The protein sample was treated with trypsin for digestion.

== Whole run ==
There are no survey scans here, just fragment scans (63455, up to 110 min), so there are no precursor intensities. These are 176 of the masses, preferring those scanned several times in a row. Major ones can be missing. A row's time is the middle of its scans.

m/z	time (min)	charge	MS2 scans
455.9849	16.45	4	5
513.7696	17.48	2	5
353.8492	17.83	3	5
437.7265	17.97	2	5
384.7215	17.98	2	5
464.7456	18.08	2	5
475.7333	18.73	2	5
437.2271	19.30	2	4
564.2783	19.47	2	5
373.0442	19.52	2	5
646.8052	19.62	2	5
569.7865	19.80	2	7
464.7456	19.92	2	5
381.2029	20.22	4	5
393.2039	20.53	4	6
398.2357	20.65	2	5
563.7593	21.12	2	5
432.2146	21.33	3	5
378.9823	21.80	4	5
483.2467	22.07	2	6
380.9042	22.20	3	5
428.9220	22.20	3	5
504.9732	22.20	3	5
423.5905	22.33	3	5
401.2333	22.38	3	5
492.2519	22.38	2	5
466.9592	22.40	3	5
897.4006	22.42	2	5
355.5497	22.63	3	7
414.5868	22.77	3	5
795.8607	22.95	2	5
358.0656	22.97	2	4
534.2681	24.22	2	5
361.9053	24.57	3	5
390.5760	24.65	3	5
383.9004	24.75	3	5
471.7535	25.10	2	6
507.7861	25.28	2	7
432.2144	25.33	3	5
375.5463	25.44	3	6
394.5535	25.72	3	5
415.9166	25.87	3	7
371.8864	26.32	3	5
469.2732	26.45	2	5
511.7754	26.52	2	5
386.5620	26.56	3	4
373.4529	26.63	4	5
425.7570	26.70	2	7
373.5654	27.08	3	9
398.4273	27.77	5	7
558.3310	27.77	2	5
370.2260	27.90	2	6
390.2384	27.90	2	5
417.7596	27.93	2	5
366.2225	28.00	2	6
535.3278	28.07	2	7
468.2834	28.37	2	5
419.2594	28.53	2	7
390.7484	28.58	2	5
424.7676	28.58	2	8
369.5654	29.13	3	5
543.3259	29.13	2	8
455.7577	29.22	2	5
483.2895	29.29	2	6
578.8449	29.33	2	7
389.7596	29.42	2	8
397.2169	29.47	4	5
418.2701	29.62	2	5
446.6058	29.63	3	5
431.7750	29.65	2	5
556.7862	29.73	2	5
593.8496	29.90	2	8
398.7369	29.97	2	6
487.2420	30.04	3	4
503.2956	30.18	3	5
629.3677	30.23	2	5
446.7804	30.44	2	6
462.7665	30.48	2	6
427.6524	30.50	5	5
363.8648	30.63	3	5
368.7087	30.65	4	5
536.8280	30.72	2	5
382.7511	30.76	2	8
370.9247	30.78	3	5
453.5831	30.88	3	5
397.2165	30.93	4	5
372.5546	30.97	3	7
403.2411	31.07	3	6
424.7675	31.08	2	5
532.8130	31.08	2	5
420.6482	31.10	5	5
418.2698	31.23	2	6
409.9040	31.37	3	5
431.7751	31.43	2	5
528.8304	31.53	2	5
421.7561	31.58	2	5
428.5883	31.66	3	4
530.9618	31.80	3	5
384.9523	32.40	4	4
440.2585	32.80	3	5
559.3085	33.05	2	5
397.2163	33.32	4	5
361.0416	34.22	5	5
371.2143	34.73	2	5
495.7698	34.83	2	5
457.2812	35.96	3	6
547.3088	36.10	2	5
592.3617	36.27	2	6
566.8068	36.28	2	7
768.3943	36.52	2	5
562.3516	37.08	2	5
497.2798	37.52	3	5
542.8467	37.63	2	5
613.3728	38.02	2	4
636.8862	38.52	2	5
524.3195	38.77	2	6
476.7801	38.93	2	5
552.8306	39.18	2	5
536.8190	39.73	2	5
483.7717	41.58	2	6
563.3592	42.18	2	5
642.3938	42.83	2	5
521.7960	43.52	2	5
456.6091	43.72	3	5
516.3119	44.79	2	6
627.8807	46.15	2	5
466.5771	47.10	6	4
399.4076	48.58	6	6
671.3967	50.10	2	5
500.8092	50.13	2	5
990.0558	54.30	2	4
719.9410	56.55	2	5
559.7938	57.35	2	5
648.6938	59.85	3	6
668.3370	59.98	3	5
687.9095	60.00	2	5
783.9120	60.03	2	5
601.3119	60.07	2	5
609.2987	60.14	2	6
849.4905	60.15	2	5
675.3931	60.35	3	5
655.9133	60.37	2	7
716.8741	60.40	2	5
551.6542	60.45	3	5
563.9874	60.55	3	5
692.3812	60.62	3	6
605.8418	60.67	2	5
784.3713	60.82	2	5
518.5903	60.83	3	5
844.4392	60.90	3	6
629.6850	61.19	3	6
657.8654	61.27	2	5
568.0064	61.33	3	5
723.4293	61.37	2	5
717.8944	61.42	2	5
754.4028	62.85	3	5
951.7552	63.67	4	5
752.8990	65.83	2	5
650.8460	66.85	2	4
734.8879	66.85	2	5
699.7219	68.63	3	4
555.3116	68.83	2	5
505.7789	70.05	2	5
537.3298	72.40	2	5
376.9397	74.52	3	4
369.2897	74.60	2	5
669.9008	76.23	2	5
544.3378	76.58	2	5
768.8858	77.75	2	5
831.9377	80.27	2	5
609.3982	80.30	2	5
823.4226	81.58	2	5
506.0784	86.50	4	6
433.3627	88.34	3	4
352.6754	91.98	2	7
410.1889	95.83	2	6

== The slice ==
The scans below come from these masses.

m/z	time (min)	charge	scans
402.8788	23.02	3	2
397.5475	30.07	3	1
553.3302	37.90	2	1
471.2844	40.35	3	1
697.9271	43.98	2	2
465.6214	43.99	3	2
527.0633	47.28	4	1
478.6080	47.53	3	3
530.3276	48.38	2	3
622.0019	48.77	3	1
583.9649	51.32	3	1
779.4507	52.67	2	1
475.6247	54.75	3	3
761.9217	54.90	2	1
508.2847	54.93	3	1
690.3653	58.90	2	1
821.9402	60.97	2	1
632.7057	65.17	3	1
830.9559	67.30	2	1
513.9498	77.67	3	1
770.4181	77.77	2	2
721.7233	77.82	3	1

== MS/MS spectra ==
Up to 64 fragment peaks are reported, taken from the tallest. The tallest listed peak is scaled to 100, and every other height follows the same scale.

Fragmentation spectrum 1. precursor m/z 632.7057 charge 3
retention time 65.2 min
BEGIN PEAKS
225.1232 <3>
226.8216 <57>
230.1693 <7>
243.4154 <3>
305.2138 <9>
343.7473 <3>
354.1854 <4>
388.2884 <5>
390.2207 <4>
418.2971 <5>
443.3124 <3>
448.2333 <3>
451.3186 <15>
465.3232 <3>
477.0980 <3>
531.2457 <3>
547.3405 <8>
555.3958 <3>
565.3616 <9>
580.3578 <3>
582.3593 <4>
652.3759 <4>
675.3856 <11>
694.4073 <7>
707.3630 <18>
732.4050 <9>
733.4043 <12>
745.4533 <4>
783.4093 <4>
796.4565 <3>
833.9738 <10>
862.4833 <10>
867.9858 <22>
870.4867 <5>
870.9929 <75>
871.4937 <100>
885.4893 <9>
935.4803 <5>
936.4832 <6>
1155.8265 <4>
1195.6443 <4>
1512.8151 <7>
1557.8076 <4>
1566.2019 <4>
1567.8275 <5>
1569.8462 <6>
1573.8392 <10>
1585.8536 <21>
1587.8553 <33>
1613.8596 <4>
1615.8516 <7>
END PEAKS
Best hit: (tmtpro)-IEGEISRIENK(tmtpro)
Est. probability: 90%
Other possibilities: n/a
Matched peaks: y1 at 451.3186; b4 at 733.4043; y9 2+ at 675.3856; whole tag at 305.2138; y2 at 565.3616; b2 at 547.3405; y3 at 694.4073; b1 at 418.2971; y7 2+ at 582.3593

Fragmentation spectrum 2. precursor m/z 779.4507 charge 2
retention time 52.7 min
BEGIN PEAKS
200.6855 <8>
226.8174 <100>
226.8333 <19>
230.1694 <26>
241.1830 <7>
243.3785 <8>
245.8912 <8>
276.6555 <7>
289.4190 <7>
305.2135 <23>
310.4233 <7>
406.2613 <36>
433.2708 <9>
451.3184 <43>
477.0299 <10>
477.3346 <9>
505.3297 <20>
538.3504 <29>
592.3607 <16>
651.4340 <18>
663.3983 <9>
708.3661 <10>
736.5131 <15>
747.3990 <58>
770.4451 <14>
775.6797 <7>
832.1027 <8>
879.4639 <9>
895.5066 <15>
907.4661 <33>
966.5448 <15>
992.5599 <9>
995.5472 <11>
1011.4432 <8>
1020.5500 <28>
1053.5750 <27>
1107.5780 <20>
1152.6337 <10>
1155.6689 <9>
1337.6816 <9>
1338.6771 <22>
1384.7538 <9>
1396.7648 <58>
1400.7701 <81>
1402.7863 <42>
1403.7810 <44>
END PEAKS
Best hit: (tmtpro)-TVSADELSK(tmtpro)
Est. probability: 99%
Other possibilities: n/a
Matched peaks: y1 at 451.3184; b1 at 406.2613; b6 at 907.4661; y2 at 538.3504; b7 at 1020.5500; y7 at 1053.5750; whole tag at 305.2135; b8 at 1107.5780; b2 at 505.3297; y3 at 651.4340; b3 at 592.3607; y6 at 966.5448; y5 at 895.5066; p-H2O 2+ at 770.4451; y8 at 1152.6337; a2 at 477.3346; b4 at 663.3983; a7 at 992.5599

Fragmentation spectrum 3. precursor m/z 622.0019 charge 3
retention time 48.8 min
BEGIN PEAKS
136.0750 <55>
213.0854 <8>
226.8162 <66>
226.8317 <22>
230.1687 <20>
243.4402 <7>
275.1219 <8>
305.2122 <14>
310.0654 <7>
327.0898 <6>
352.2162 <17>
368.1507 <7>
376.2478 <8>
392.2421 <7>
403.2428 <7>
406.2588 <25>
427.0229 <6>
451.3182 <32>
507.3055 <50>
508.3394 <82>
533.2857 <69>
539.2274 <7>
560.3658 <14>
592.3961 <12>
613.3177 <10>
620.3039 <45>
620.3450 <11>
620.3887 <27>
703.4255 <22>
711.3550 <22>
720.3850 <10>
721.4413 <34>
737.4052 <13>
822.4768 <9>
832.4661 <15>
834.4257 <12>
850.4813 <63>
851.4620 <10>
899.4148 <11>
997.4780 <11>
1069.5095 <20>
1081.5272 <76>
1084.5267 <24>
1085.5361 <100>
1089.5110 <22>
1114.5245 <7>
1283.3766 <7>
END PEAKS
Best hit: (tmtpro)-TTITEYNNDGK(tmtpro)
Est. probability: 99%
Other possibilities: n/a
Matched peaks: y2 at 508.3394; b5 at 850.4813; immonium Y at 136.0750; b2 at 507.3055; b4 at 721.4413; y1 at 451.3182; b3 at 620.3887; b1 at 406.2588; b4-H2O at 703.4255; b5-H2O at 832.4661; whole tag at 305.2122; y4 at 737.4052; a3 at 592.3961; y5-NH3 at 834.4257; y6-NH3 at 997.4780; y4-NH3 at 720.3850; y5 at 851.4620

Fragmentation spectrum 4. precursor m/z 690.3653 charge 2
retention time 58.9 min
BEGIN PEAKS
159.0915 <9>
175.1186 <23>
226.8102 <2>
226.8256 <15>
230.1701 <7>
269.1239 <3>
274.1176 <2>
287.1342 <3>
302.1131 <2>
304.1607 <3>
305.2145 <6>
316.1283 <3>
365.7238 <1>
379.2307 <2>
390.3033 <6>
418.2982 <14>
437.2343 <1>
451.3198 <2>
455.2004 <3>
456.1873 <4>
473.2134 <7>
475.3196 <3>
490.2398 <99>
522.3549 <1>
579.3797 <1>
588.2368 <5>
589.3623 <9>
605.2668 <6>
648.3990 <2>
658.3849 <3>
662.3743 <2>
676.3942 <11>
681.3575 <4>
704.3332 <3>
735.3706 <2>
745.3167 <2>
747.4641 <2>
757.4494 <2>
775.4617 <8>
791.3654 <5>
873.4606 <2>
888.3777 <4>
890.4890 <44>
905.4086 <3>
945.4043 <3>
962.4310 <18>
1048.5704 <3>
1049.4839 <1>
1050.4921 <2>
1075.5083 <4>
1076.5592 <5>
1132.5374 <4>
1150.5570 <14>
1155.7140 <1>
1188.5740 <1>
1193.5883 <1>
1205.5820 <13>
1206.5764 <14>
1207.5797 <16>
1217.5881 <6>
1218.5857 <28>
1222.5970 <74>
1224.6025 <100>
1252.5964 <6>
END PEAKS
Best hit: (tmtpro)-LGNSVDWER
Est. probability: 99%
Other possibilities: n/a
Matched peaks: y3 at 490.2398; b6 at 890.4890; y1 at 175.1186; y8 at 962.4310; b1 at 418.2982; b4 at 676.3942; b3 at 589.3623; immonium W at 159.0915; b5 at 775.4617; y3-NH3 at 473.2134; y4 at 605.2668; a1 at 390.3033; whole tag at 305.2145; y4-NH3 at 588.2368; y6 at 791.3654; b7 at 1076.5592; p-H2O 2+ at 681.3575; y7-NH3 at 888.3777; y2-NH3 at 287.1342; y7 at 905.4086; y5 at 704.3332; b4-H2O at 658.3849; a7 at 1048.5704; internal-WE at 316.1283; b2 at 475.3196; y8-NH3 at 945.4043; y2 at 304.1607; internal-DW-CO at 274.1176; internal-DW at 302.1131; b6-NH3 at 873.4606; a5 at 747.4641; a4 at 648.3990; b5-H2O at 757.4494; b8-NH3 at 1188.5740

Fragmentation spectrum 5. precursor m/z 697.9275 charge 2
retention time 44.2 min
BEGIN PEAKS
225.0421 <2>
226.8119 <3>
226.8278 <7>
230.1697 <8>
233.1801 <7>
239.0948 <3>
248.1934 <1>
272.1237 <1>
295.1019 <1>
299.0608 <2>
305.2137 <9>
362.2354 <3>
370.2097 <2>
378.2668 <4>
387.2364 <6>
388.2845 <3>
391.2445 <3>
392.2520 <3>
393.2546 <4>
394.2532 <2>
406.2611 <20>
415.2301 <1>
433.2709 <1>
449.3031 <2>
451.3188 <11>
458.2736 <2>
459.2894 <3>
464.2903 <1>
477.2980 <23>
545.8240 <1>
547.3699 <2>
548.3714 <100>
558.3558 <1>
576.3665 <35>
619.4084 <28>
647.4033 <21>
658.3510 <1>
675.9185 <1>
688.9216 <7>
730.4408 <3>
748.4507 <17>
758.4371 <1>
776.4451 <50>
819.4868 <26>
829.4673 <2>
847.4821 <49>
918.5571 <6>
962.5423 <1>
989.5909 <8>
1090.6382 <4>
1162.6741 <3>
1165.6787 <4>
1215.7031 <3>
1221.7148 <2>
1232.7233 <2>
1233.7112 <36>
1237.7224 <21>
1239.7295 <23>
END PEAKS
Best hit: (tmtpro)-TAVAEAPK(tmtpro)
Est. probability: 99%
Other possibilities: n/a
Matched peaks: y2 at 548.3714; b5 at 776.4451; b6 at 847.4821; b3 at 576.3665; y3 at 619.4084; y5 at 819.4868; b2 at 477.2980; b4 at 647.4033; b1 at 406.2611; y4 at 748.4507; y1 at 451.3188; whole tag at 305.2137; y7 at 989.5909; p-H2O 2+ at 688.9216; y6 at 918.5571; a1 at 378.2668; b2-H2O at 459.2894; y4-H2O at 730.4408; a2 at 449.3031; b6-H2O at 829.4673; b3-H2O at 558.3558; b5-H2O at 758.4371; internal-AEA at 272.1237

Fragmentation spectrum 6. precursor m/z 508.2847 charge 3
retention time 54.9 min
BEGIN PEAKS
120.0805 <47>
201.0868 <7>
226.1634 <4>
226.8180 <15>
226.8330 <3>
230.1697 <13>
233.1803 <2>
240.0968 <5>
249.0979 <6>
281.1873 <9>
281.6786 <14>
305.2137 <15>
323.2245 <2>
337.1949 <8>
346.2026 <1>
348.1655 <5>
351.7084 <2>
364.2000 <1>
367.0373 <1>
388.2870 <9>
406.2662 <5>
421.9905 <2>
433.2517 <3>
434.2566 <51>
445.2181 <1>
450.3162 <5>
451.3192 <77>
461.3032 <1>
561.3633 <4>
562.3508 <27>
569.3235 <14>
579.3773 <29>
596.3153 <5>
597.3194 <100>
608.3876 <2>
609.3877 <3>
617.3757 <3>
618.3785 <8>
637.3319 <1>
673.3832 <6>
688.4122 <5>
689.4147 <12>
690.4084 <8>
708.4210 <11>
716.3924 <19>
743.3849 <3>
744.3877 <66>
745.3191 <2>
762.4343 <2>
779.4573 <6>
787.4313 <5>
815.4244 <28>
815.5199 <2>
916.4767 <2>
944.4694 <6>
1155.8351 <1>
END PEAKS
Best hit: (tmtpro)-EYFAEQK(tmtpro)
Est. probability: 99%
Other possibilities: n/a
Matched peaks: b2 at 597.3194; y1 at 451.3192; b3 at 744.3877; b1 at 434.2566; immonium F at 120.0805; y2 at 579.3773; b4 at 815.4244; y2-NH3 at 562.3508; a3 at 716.3924; whole tag at 305.2137; y2-NH3 2+ at 281.6786; a2 at 569.3235; y3 at 708.4210; y3-H2O at 690.4084; internal-AE at 201.0868; b5 at 944.4694; y4 at 779.4573; a1 at 406.2662; a4 at 787.4313; y2-H2O at 561.3633; y1 2+ at 226.1634; a5 at 916.4767; y4-NH3 at 762.4343; y3-NH3 2+ at 346.2026

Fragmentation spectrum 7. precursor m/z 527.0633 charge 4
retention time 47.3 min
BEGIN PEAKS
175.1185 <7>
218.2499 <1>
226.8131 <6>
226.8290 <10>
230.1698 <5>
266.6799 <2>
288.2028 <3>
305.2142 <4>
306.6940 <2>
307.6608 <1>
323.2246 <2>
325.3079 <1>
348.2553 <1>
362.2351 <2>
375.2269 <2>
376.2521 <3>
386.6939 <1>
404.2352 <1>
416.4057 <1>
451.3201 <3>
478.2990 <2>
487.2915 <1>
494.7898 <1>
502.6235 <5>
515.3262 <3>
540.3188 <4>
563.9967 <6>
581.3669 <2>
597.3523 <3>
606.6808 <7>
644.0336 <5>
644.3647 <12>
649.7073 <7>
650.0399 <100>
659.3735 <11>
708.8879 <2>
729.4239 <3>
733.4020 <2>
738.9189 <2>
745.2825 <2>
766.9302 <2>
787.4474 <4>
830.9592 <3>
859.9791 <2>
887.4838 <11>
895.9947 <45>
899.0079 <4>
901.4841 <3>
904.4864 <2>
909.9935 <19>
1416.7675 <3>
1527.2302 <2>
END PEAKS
Best hit: (tmtpro)-ARPQ(deam)GEK(tmtpro)ELAQLR
Est. probability: 95%
Other possibilities: n/a
Matched peaks: y1 at 175.1185; b11 3+ at 606.6808; b10 3+ at 563.9967; b8 3+ at 502.6235; whole tag at 305.2142; y11 2+ at 787.4474; b9 3+ at 540.3188; b1 at 376.2521; y2 at 288.2028; b2-NH3 at 515.3262; y6 at 729.4239; y7 2+ at 581.3669; y10 2+ at 738.9189; b2 2+ at 266.6799; b3-NH3 2+ at 306.6940; a1 at 348.2553

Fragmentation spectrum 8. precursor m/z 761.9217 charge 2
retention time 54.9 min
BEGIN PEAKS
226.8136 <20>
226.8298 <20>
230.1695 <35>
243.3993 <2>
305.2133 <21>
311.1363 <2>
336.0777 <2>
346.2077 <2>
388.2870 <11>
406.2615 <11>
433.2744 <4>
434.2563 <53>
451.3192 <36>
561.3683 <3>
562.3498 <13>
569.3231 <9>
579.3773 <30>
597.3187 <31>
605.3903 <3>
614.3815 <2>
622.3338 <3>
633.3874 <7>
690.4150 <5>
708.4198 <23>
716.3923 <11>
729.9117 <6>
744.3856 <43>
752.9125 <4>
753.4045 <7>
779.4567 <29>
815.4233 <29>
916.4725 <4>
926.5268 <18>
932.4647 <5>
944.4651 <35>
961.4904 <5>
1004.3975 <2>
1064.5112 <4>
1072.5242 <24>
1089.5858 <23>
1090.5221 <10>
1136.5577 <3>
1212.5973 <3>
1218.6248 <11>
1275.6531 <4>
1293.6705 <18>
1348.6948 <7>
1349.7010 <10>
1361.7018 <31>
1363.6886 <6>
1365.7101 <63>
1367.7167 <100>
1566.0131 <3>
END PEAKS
The same neutral mass as scan 6, at another charge and at about the same time. Shared peaks include that scan's b2, b3, b4, b5, y1, y2, y3 and y4.
Best hit: (tmtpro)-EYFAEQK(tmtpro)
Est. probability: 99%
Other possibilities: n/a
Matched peaks: b1 at 434.2563; b3 at 744.3856; y1 at 451.3192; b5 at 944.4651; b2 at 597.3187; y2 at 579.3773; b4 at 815.4233; y4 at 779.4567; b6 at 1072.5242; y6 at 1089.5858; y3 at 708.4198; whole tag at 305.2133; y5 at 926.5268; y2-NH3 at 562.3498; a1 at 406.2615; a3 at 716.3923; a2 at 569.3231; p-NH3 2+ at 753.4045; y3-H2O at 690.4150; p-H2O 2+ at 752.9125; a5 at 916.4725; y2-H2O at 561.3683; internal-YF at 311.1363

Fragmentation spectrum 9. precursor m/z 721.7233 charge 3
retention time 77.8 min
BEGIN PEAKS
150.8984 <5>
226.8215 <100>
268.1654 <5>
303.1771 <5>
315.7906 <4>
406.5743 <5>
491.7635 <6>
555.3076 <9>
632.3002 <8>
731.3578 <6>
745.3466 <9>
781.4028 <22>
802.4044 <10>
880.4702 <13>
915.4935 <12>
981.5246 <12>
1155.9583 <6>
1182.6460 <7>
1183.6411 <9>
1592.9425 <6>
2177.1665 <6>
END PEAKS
Best hit: (tmtpro)-SYPEVTPAVLAVEAEQR
Est. probability: 99%
Other possibilities: n/a
Matched peaks: b4 at 781.4028; b5 at 880.4702; b6 at 981.5246; y8 at 915.4935; y7 at 802.4044; b2 at 555.3076; y11 isotope at 1183.6411; y5 at 632.3002; y11 at 1182.6460; y6 at 731.3578; internal-PAV at 268.1654; y2 at 303.1771

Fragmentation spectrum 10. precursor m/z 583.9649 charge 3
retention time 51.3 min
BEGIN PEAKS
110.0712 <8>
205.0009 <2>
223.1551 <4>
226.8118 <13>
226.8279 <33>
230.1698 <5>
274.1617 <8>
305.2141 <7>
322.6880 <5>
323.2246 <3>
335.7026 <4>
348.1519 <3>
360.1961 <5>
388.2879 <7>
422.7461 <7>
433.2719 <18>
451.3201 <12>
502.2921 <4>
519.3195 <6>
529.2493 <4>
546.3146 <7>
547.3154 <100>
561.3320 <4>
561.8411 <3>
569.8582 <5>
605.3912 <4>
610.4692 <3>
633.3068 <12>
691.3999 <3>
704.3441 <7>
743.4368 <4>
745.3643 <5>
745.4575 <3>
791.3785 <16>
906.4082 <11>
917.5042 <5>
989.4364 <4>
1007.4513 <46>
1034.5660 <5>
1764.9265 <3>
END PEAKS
Best hit: (tmtpro)-QNPVTDSASWGQR
Est. probability: 99%
Other possibilities: n/a
Matched peaks: b2 at 547.3154; y9 at 1007.4513; b1 at 433.2719; y7 at 791.3785; y5 at 633.3068; y8 at 906.4082; whole tag at 305.2141; y6 at 704.3441; a2 at 519.3195; y3 at 360.1961; y9-H2O at 989.4364; y4-NH3 at 529.2493; b4 at 743.4368

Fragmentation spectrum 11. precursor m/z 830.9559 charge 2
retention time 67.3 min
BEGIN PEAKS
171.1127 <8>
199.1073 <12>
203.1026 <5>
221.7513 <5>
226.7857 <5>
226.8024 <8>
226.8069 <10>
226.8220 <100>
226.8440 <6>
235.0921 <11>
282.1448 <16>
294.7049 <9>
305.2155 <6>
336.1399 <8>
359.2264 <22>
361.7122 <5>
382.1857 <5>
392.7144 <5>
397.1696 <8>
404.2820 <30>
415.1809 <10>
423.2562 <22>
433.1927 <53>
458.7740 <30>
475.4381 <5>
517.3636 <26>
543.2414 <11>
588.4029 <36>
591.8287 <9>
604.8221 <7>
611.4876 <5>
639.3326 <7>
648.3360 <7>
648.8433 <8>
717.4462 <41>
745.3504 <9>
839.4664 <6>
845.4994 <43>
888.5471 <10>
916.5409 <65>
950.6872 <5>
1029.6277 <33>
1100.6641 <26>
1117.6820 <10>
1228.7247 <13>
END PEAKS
Best hit: (tmtpro)-VLAEQALAQPTTD
Est. probability: 99%
Other possibilities: n/a
Matched peaks: b6 at 916.5409; y4 at 433.1927; b5 at 845.4994; b4 at 717.4462; b3 at 588.4029; b7 at 1029.6277; b1 at 404.2820; b2 at 517.3636; b8 at 1100.6641; b9 at 1228.7247; internal-PT at 199.1073; y2 at 235.0921; y5-H2O at 543.2414; a6 at 888.5471; y4-H2O at 415.1809; y3 at 336.1399; internal-PT-CO at 171.1127; whole tag at 305.2155; internal-TT at 203.1026

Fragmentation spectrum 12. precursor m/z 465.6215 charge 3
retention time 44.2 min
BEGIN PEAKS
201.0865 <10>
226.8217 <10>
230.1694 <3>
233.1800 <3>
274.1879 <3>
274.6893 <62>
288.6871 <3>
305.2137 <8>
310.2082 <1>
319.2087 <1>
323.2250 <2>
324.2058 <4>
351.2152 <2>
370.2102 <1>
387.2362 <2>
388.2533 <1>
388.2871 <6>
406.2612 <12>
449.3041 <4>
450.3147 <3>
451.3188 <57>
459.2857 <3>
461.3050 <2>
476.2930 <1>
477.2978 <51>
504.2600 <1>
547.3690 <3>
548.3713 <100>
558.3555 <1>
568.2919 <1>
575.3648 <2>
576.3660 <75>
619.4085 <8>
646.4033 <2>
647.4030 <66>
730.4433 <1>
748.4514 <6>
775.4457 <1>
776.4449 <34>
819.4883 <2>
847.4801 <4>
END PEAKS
Same neutral mass as scan 5, at another charge and at about the same time. Shared peaks include scan 5's b4, b5, b6, y1, y2, y3, y4 and y5.
Best hit: (tmtpro)-TAVAEAPK(tmtpro)
Est. probability: 99%
Other possibilities: n/a
Matched peaks: y2 at 548.3713; b3 at 576.3660; b4 at 647.4030; y2 2+ at 274.6893; y1 at 451.3188; b2 at 477.2978; b5 at 776.4449; b1 at 406.2612; internal-AE at 201.0865; y3 at 619.4085; whole tag at 305.2137; y4 at 748.4514; a2 at 449.3041; b6 at 847.4801; b2-H2O at 459.2857; y5 at 819.4883; b3-H2O at 558.3555; y3 2+ at 310.2082; y4-H2O at 730.4433

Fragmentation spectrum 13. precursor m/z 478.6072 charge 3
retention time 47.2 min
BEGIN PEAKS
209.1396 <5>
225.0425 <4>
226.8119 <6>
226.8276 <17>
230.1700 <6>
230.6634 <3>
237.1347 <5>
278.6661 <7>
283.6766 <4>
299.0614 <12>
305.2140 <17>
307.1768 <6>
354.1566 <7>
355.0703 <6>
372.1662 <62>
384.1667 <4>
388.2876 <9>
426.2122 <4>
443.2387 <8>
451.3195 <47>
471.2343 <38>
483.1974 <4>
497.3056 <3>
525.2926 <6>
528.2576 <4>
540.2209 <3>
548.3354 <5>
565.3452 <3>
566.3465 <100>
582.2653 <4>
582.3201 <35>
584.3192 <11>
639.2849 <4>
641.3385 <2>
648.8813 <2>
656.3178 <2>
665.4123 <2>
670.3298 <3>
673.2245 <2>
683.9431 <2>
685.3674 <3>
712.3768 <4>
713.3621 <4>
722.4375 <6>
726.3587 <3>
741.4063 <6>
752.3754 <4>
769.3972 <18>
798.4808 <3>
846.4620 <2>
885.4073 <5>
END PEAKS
Best hit: AYHVLQGVDK(tmtpro)
Est. probability: 99%
Other possibilities: n/a
Matched peaks: y2 at 566.3465; b3 at 372.1662; y1 at 451.3195; b4 at 471.2343; b7 at 769.3972; whole tag at 305.2140; b5 at 584.3192; a4 at 443.2387; b3-H2O at 354.1566; a7 at 741.4063; y4 at 722.4375; y2-H2O at 548.3354; internal-HV at 237.1347; internal-HV-CO at 209.1396; b6 at 712.3768; y2 2+ at 283.6766; b7-NH3 at 752.3754; y3 at 665.4123

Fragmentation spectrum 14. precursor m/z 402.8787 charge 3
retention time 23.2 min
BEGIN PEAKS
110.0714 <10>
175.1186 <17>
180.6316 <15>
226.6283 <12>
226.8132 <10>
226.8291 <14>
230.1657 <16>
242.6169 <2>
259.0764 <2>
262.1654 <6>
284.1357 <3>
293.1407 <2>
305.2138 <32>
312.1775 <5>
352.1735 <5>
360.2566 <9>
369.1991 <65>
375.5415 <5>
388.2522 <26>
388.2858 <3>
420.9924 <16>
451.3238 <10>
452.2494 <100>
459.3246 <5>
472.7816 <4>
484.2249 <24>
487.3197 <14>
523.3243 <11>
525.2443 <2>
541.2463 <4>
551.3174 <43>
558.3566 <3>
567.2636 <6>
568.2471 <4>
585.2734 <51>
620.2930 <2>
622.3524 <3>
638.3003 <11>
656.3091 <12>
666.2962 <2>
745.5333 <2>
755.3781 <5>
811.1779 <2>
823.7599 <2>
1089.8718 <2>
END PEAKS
Best hit: (tmtpro)-M(ox)VATDGHR
Est. probability: 99%
Other possibilities: n/a
Matched peaks: b1 at 452.2494; y3 at 369.1991; y5 at 585.2734; b2 at 551.3174; whole tag at 305.2138; y4 at 484.2249; y1 at 175.1186; b2-CH4SO at 487.3197; y6 at 656.3091; y6-H2O at 638.3003; a2 at 523.3243; immonium H at 110.0714; y5-H2O at 567.2636; y2 at 312.1775; y7 at 755.3781; y3-NH3 at 352.1735; y5-NH3 at 568.2471; b3 at 622.3524; b3-CH4SO at 558.3566; y5-H2O 2+ at 284.1357; y4 2+ at 242.6169; y5 2+ at 293.1407

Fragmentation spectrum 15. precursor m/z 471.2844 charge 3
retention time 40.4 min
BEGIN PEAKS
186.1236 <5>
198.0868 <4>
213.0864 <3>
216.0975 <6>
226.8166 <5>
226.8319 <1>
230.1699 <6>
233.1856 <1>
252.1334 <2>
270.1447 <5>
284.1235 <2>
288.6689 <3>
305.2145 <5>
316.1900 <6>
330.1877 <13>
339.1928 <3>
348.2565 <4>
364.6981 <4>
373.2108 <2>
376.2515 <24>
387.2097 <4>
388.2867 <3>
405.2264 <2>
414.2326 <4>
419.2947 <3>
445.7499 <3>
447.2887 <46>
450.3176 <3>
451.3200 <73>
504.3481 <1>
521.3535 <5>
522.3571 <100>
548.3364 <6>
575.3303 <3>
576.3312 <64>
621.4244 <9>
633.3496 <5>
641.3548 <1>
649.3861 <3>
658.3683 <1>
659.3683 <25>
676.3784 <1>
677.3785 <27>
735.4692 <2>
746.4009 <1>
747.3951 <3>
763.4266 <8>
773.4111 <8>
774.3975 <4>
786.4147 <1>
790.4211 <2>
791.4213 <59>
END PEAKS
Best hit: (tmtpro)-AAETNVAK(tmtpro)
Est. probability: 99%
Other possibilities: n/a
Matched peaks: y2 at 522.3571; y1 at 451.3200; b3 at 576.3312; b5 at 791.4213; b2 at 447.2887; b4 at 677.3785; b4-H2O at 659.3683; b1 at 376.2515; y3 at 621.4244; a5 at 763.4266; b5-H2O at 773.4111; internal-TN at 216.0975; a3 at 548.3364; whole tag at 305.2145; internal-TN-H2O at 198.0868; b5-NH3 at 774.3975; a1 at 348.2565; a2 at 419.2947; a4 at 649.3861; y4 at 735.4692; y2-H2O at 504.3481

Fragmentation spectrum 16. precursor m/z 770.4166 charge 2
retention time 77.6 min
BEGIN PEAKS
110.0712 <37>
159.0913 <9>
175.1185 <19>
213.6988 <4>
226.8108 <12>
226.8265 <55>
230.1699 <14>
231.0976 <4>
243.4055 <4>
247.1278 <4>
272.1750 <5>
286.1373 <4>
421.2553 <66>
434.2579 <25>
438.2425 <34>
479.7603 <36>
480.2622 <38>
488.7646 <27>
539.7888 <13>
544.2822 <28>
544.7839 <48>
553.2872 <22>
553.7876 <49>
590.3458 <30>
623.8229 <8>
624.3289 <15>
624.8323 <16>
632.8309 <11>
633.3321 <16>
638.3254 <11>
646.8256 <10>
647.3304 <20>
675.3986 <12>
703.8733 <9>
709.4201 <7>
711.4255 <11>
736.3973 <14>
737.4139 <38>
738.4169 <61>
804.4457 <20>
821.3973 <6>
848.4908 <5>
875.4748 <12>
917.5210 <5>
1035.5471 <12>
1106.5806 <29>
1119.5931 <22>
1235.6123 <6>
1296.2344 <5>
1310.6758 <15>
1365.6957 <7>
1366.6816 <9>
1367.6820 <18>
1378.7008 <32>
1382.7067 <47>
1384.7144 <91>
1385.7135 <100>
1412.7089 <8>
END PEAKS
Best hit: (tmtpro)-EAGIELSDFVR
Est. probability: 95%
Other possibilities: n/a
Matched peaks: y3 at 421.2553; y10 2+ at 553.7876; y10-H2O 2+ at 544.7839; y10 at 1106.5806; b1 at 434.2579; b8 at 1119.5931; b5 at 804.4457; y1 at 175.1185; y6 at 736.3973; b4 at 675.3986; y9 at 1035.5471; b10 at 1365.6957; b6 at 917.5210

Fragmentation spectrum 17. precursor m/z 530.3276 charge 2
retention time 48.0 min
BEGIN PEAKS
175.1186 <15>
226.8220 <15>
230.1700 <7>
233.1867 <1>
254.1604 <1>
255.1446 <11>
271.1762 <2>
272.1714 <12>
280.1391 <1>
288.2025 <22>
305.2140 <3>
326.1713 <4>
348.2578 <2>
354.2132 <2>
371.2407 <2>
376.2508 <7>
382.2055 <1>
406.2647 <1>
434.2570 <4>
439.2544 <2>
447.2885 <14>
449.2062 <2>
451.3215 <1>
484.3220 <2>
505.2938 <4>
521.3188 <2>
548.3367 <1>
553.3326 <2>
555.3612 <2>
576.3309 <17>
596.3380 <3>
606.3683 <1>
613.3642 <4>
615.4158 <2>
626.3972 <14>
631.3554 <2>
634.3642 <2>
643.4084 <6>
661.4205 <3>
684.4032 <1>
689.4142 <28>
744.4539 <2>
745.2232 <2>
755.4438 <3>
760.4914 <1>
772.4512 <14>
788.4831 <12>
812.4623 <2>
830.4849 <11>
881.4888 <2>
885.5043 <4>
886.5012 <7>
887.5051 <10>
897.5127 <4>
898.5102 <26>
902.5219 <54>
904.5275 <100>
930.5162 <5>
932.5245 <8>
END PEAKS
Best hit: (tmtpro)-EAALVPR
Est. probability: 99%
Other possibilities: n/a
Matched peaks: b4 at 689.4142; b3 at 576.3309; y1 at 175.1186; y6 at 626.3972; b5 at 788.4831; y2 at 272.1714; y2-NH3 at 255.1446; b2 at 505.2938; b1 at 434.2570; whole tag at 305.2140; a4 at 661.4205; y4 at 484.3220; y3 at 371.2407; y5 at 555.3612; y3-NH3 at 354.2132; p-H2O 2+ at 521.3188; a3 at 548.3367; a5 at 760.4914; a1 at 406.2647; y2-H2O at 254.1604

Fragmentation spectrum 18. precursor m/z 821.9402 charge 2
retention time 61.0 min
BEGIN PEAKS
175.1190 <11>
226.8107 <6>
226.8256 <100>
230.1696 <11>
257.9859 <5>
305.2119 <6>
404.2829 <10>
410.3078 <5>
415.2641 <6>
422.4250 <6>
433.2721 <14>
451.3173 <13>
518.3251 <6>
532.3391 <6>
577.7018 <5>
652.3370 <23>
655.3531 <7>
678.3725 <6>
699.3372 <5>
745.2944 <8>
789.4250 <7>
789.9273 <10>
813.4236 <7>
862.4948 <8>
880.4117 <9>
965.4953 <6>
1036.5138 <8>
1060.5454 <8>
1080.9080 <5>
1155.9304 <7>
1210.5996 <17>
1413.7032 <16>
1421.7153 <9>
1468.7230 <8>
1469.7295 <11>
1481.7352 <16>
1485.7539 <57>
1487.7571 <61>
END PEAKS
Best hit: (tmtpro)-QSSAALESYLNR
Est. probability: 90%
Other possibilities: n/a
Matched peaks: y5 at 652.3370; y11 at 1210.5996; b1 at 433.2721; y1 at 175.1190; b8-H2O at 1060.5454; b6 at 862.4948; p-NH3 2+ at 813.4236; b4 at 678.3725; y8 at 965.4953; whole tag at 305.2119

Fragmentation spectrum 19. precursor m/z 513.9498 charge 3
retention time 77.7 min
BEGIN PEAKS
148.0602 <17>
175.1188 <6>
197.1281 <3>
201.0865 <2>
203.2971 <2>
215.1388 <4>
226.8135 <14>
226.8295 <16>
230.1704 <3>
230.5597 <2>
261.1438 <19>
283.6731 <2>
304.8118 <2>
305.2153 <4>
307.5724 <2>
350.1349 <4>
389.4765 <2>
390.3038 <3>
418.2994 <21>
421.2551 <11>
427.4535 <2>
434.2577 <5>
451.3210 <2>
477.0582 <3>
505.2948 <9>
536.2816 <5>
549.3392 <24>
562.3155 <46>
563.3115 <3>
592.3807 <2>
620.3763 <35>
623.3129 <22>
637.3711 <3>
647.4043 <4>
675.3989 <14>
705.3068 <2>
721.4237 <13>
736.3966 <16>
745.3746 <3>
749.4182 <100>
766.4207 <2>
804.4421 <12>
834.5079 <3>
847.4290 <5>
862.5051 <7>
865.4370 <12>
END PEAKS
Same neutral mass as scan 16, at another charge and at about the same time. Recurring here: that scan's b1, b4, b5, y1, y3 and y6.
Best hit: (tmtpro)-EAGIELSDFVR
Est. probability: 99%
Other possibilities: n/a
Matched peaks: b3 at 562.3155; y5 at 623.3129; y6 at 736.3966; b4 at 675.3989; b5 at 804.4421; y7 at 865.4370; y3 at 421.2551; b2 at 505.2948; y1 at 175.1188; b1 at 434.2577; y4 at 536.2816; y7-H2O at 847.4290; internal-SDF at 350.1349; a4 at 647.4043; whole tag at 305.2153

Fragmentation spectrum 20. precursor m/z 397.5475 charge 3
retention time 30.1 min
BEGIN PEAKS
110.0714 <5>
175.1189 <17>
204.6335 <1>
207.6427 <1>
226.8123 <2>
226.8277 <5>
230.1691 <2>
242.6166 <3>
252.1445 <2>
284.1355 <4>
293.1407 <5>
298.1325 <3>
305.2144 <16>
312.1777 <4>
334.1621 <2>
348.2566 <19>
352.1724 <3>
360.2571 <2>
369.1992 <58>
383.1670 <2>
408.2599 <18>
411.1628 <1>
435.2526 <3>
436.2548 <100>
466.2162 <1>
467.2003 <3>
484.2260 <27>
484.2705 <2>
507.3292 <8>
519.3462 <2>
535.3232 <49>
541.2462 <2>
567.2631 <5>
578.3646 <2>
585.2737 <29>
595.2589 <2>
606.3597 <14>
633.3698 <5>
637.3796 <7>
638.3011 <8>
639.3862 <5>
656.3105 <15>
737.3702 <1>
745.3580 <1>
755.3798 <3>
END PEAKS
Compared with scan 14, the neutral mass is about 15.99 Da lighter. Shared peaks include scan 14's y2, y3, y4, y4 2+, y5, y5 2+, y6 and y7. Shifted by that mass: scan 14's b1 to 436.2548, b2 to 535.3232, b3 to 606.3597.
Best hit: (tmtpro)-MVATDGHR
Est. probability: 99%
Other possibilities: n/a
Matched peaks: b1 at 436.2548; y3 at 369.1992; b2 at 535.3232; y5 at 585.2737; y4 at 484.2260; a1 at 408.2599; y1 at 175.1189; whole tag at 305.2144; y6 at 656.3105; b3 at 606.3597; a2 at 507.3292; y6-H2O at 638.3011; immonium H at 110.0714; y5 2+ at 293.1407; y5-H2O at 567.2631; y2 at 312.1777; y5-H2O 2+ at 284.1355; y7 at 755.3798; y3-NH3 at 352.1724; y4-NH3 at 467.2003; y4 2+ at 242.6166; a3 at 578.3646; y7-H2O at 737.3702; y4-H2O at 466.2162; internal-TDGH at 411.1628

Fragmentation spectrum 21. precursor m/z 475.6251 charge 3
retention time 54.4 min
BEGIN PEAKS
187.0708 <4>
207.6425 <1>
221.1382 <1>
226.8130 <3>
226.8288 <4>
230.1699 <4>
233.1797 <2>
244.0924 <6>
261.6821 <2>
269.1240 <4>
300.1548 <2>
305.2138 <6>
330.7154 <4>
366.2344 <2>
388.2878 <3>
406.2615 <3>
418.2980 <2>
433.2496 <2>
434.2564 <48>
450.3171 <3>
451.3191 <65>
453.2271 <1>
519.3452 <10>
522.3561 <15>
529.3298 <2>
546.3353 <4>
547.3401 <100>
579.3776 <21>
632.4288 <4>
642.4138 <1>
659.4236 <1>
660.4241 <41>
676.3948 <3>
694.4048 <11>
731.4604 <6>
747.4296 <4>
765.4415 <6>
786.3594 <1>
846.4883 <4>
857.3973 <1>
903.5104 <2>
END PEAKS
Best hit: (tmtpro)-EIIADGAK(tmtpro)
Est. probability: 99%
Other possibilities: n/a
Matched peaks: b2 at 547.3401; y1 at 451.3191; b1 at 434.2564; b3 at 660.4241; y3 at 579.3776; y2 at 522.3561; y4 at 694.4048; a2 at 519.3452; y5 at 765.4415; whole tag at 305.2138; internal-ADG at 244.0924; b4 at 731.4604; y5-H2O at 747.4296; a3 at 632.4288; internal-AD at 187.0708; b5 at 846.4883; a1 at 406.2615; y4-H2O at 676.3948; internal-IAD at 300.1548; b2-H2O at 529.3298; b6 at 903.5104; y2 2+ at 261.6821; b3-H2O at 642.4138

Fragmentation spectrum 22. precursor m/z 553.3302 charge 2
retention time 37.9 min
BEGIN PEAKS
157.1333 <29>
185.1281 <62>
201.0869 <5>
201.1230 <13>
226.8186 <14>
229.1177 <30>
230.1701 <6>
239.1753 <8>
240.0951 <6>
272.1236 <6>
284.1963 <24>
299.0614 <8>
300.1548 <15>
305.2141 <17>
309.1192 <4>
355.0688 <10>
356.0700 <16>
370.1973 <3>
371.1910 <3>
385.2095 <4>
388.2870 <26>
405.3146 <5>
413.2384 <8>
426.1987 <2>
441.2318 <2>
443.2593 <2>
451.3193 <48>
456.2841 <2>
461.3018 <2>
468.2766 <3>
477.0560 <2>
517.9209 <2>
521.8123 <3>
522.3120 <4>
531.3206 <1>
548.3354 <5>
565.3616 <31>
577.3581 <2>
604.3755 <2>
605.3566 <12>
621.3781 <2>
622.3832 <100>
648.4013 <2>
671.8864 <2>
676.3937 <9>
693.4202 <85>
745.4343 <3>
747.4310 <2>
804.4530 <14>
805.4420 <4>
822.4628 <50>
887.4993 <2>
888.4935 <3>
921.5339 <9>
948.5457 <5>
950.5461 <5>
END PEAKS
Best hit: ALVEAGNK(tmtpro)
Est. probability: 99%
Other possibilities: n/a
Matched peaks: y3 at 622.3832; y4 at 693.4202; b2 at 185.1281; y5 at 822.4628; y1 at 451.3193; y2 at 565.3616; internal-VE at 229.1177; a2 at 157.1333; b3 at 284.1963; whole tag at 305.2141; internal-VEA at 300.1548; y5-H2O at 804.4530; internal-VE-CO at 201.1230; y3-NH3 at 605.3566; y6 at 921.5339; y4-NH3 at 676.3937; b4 at 413.2384; internal-EA at 201.0869; y2-NH3 at 548.3354; y5-NH3 at 805.4420; y3-H2O at 604.3755

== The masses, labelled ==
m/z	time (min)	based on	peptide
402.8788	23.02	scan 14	(tmtpro)-M(ox)VATDGHR
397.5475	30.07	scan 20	(tmtpro)-MVATDGHR
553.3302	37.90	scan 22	ALVEAGNK(tmtpro)
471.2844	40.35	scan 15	(tmtpro)-AAETNVAK(tmtpro)
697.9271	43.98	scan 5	(tmtpro)-TAVAEAPK(tmtpro)
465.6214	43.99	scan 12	(tmtpro)-TAVAEAPK(tmtpro)
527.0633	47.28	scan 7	(tmtpro)-ARPQ(deam)GEK(tmtpro)ELAQLR
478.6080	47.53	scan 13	AYHVLQGVDK(tmtpro)
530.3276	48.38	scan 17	(tmtpro)-EAALVPR
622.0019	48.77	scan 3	(tmtpro)-TTITEYNNDGK(tmtpro)
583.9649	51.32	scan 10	(tmtpro)-QNPVTDSASWGQR
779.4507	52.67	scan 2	(tmtpro)-TVSADELSK(tmtpro)
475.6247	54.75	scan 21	(tmtpro)-EIIADGAK(tmtpro)
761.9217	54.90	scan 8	(tmtpro)-EYFAEQK(tmtpro)
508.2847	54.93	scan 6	(tmtpro)-EYFAEQK(tmtpro)
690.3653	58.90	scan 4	(tmtpro)-LGNSVDWER
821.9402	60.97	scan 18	(tmtpro)-QSSAALESYLNR
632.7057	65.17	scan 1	(tmtpro)-IEGEISRIENK(tmtpro)
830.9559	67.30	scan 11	(tmtpro)-VLAEQALAQPTTD
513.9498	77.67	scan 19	(tmtpro)-EAGIELSDFVR
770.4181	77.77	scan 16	(tmtpro)-EAGIELSDFVR
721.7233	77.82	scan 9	(tmtpro)-SYPEVTPAVLAVEAEQR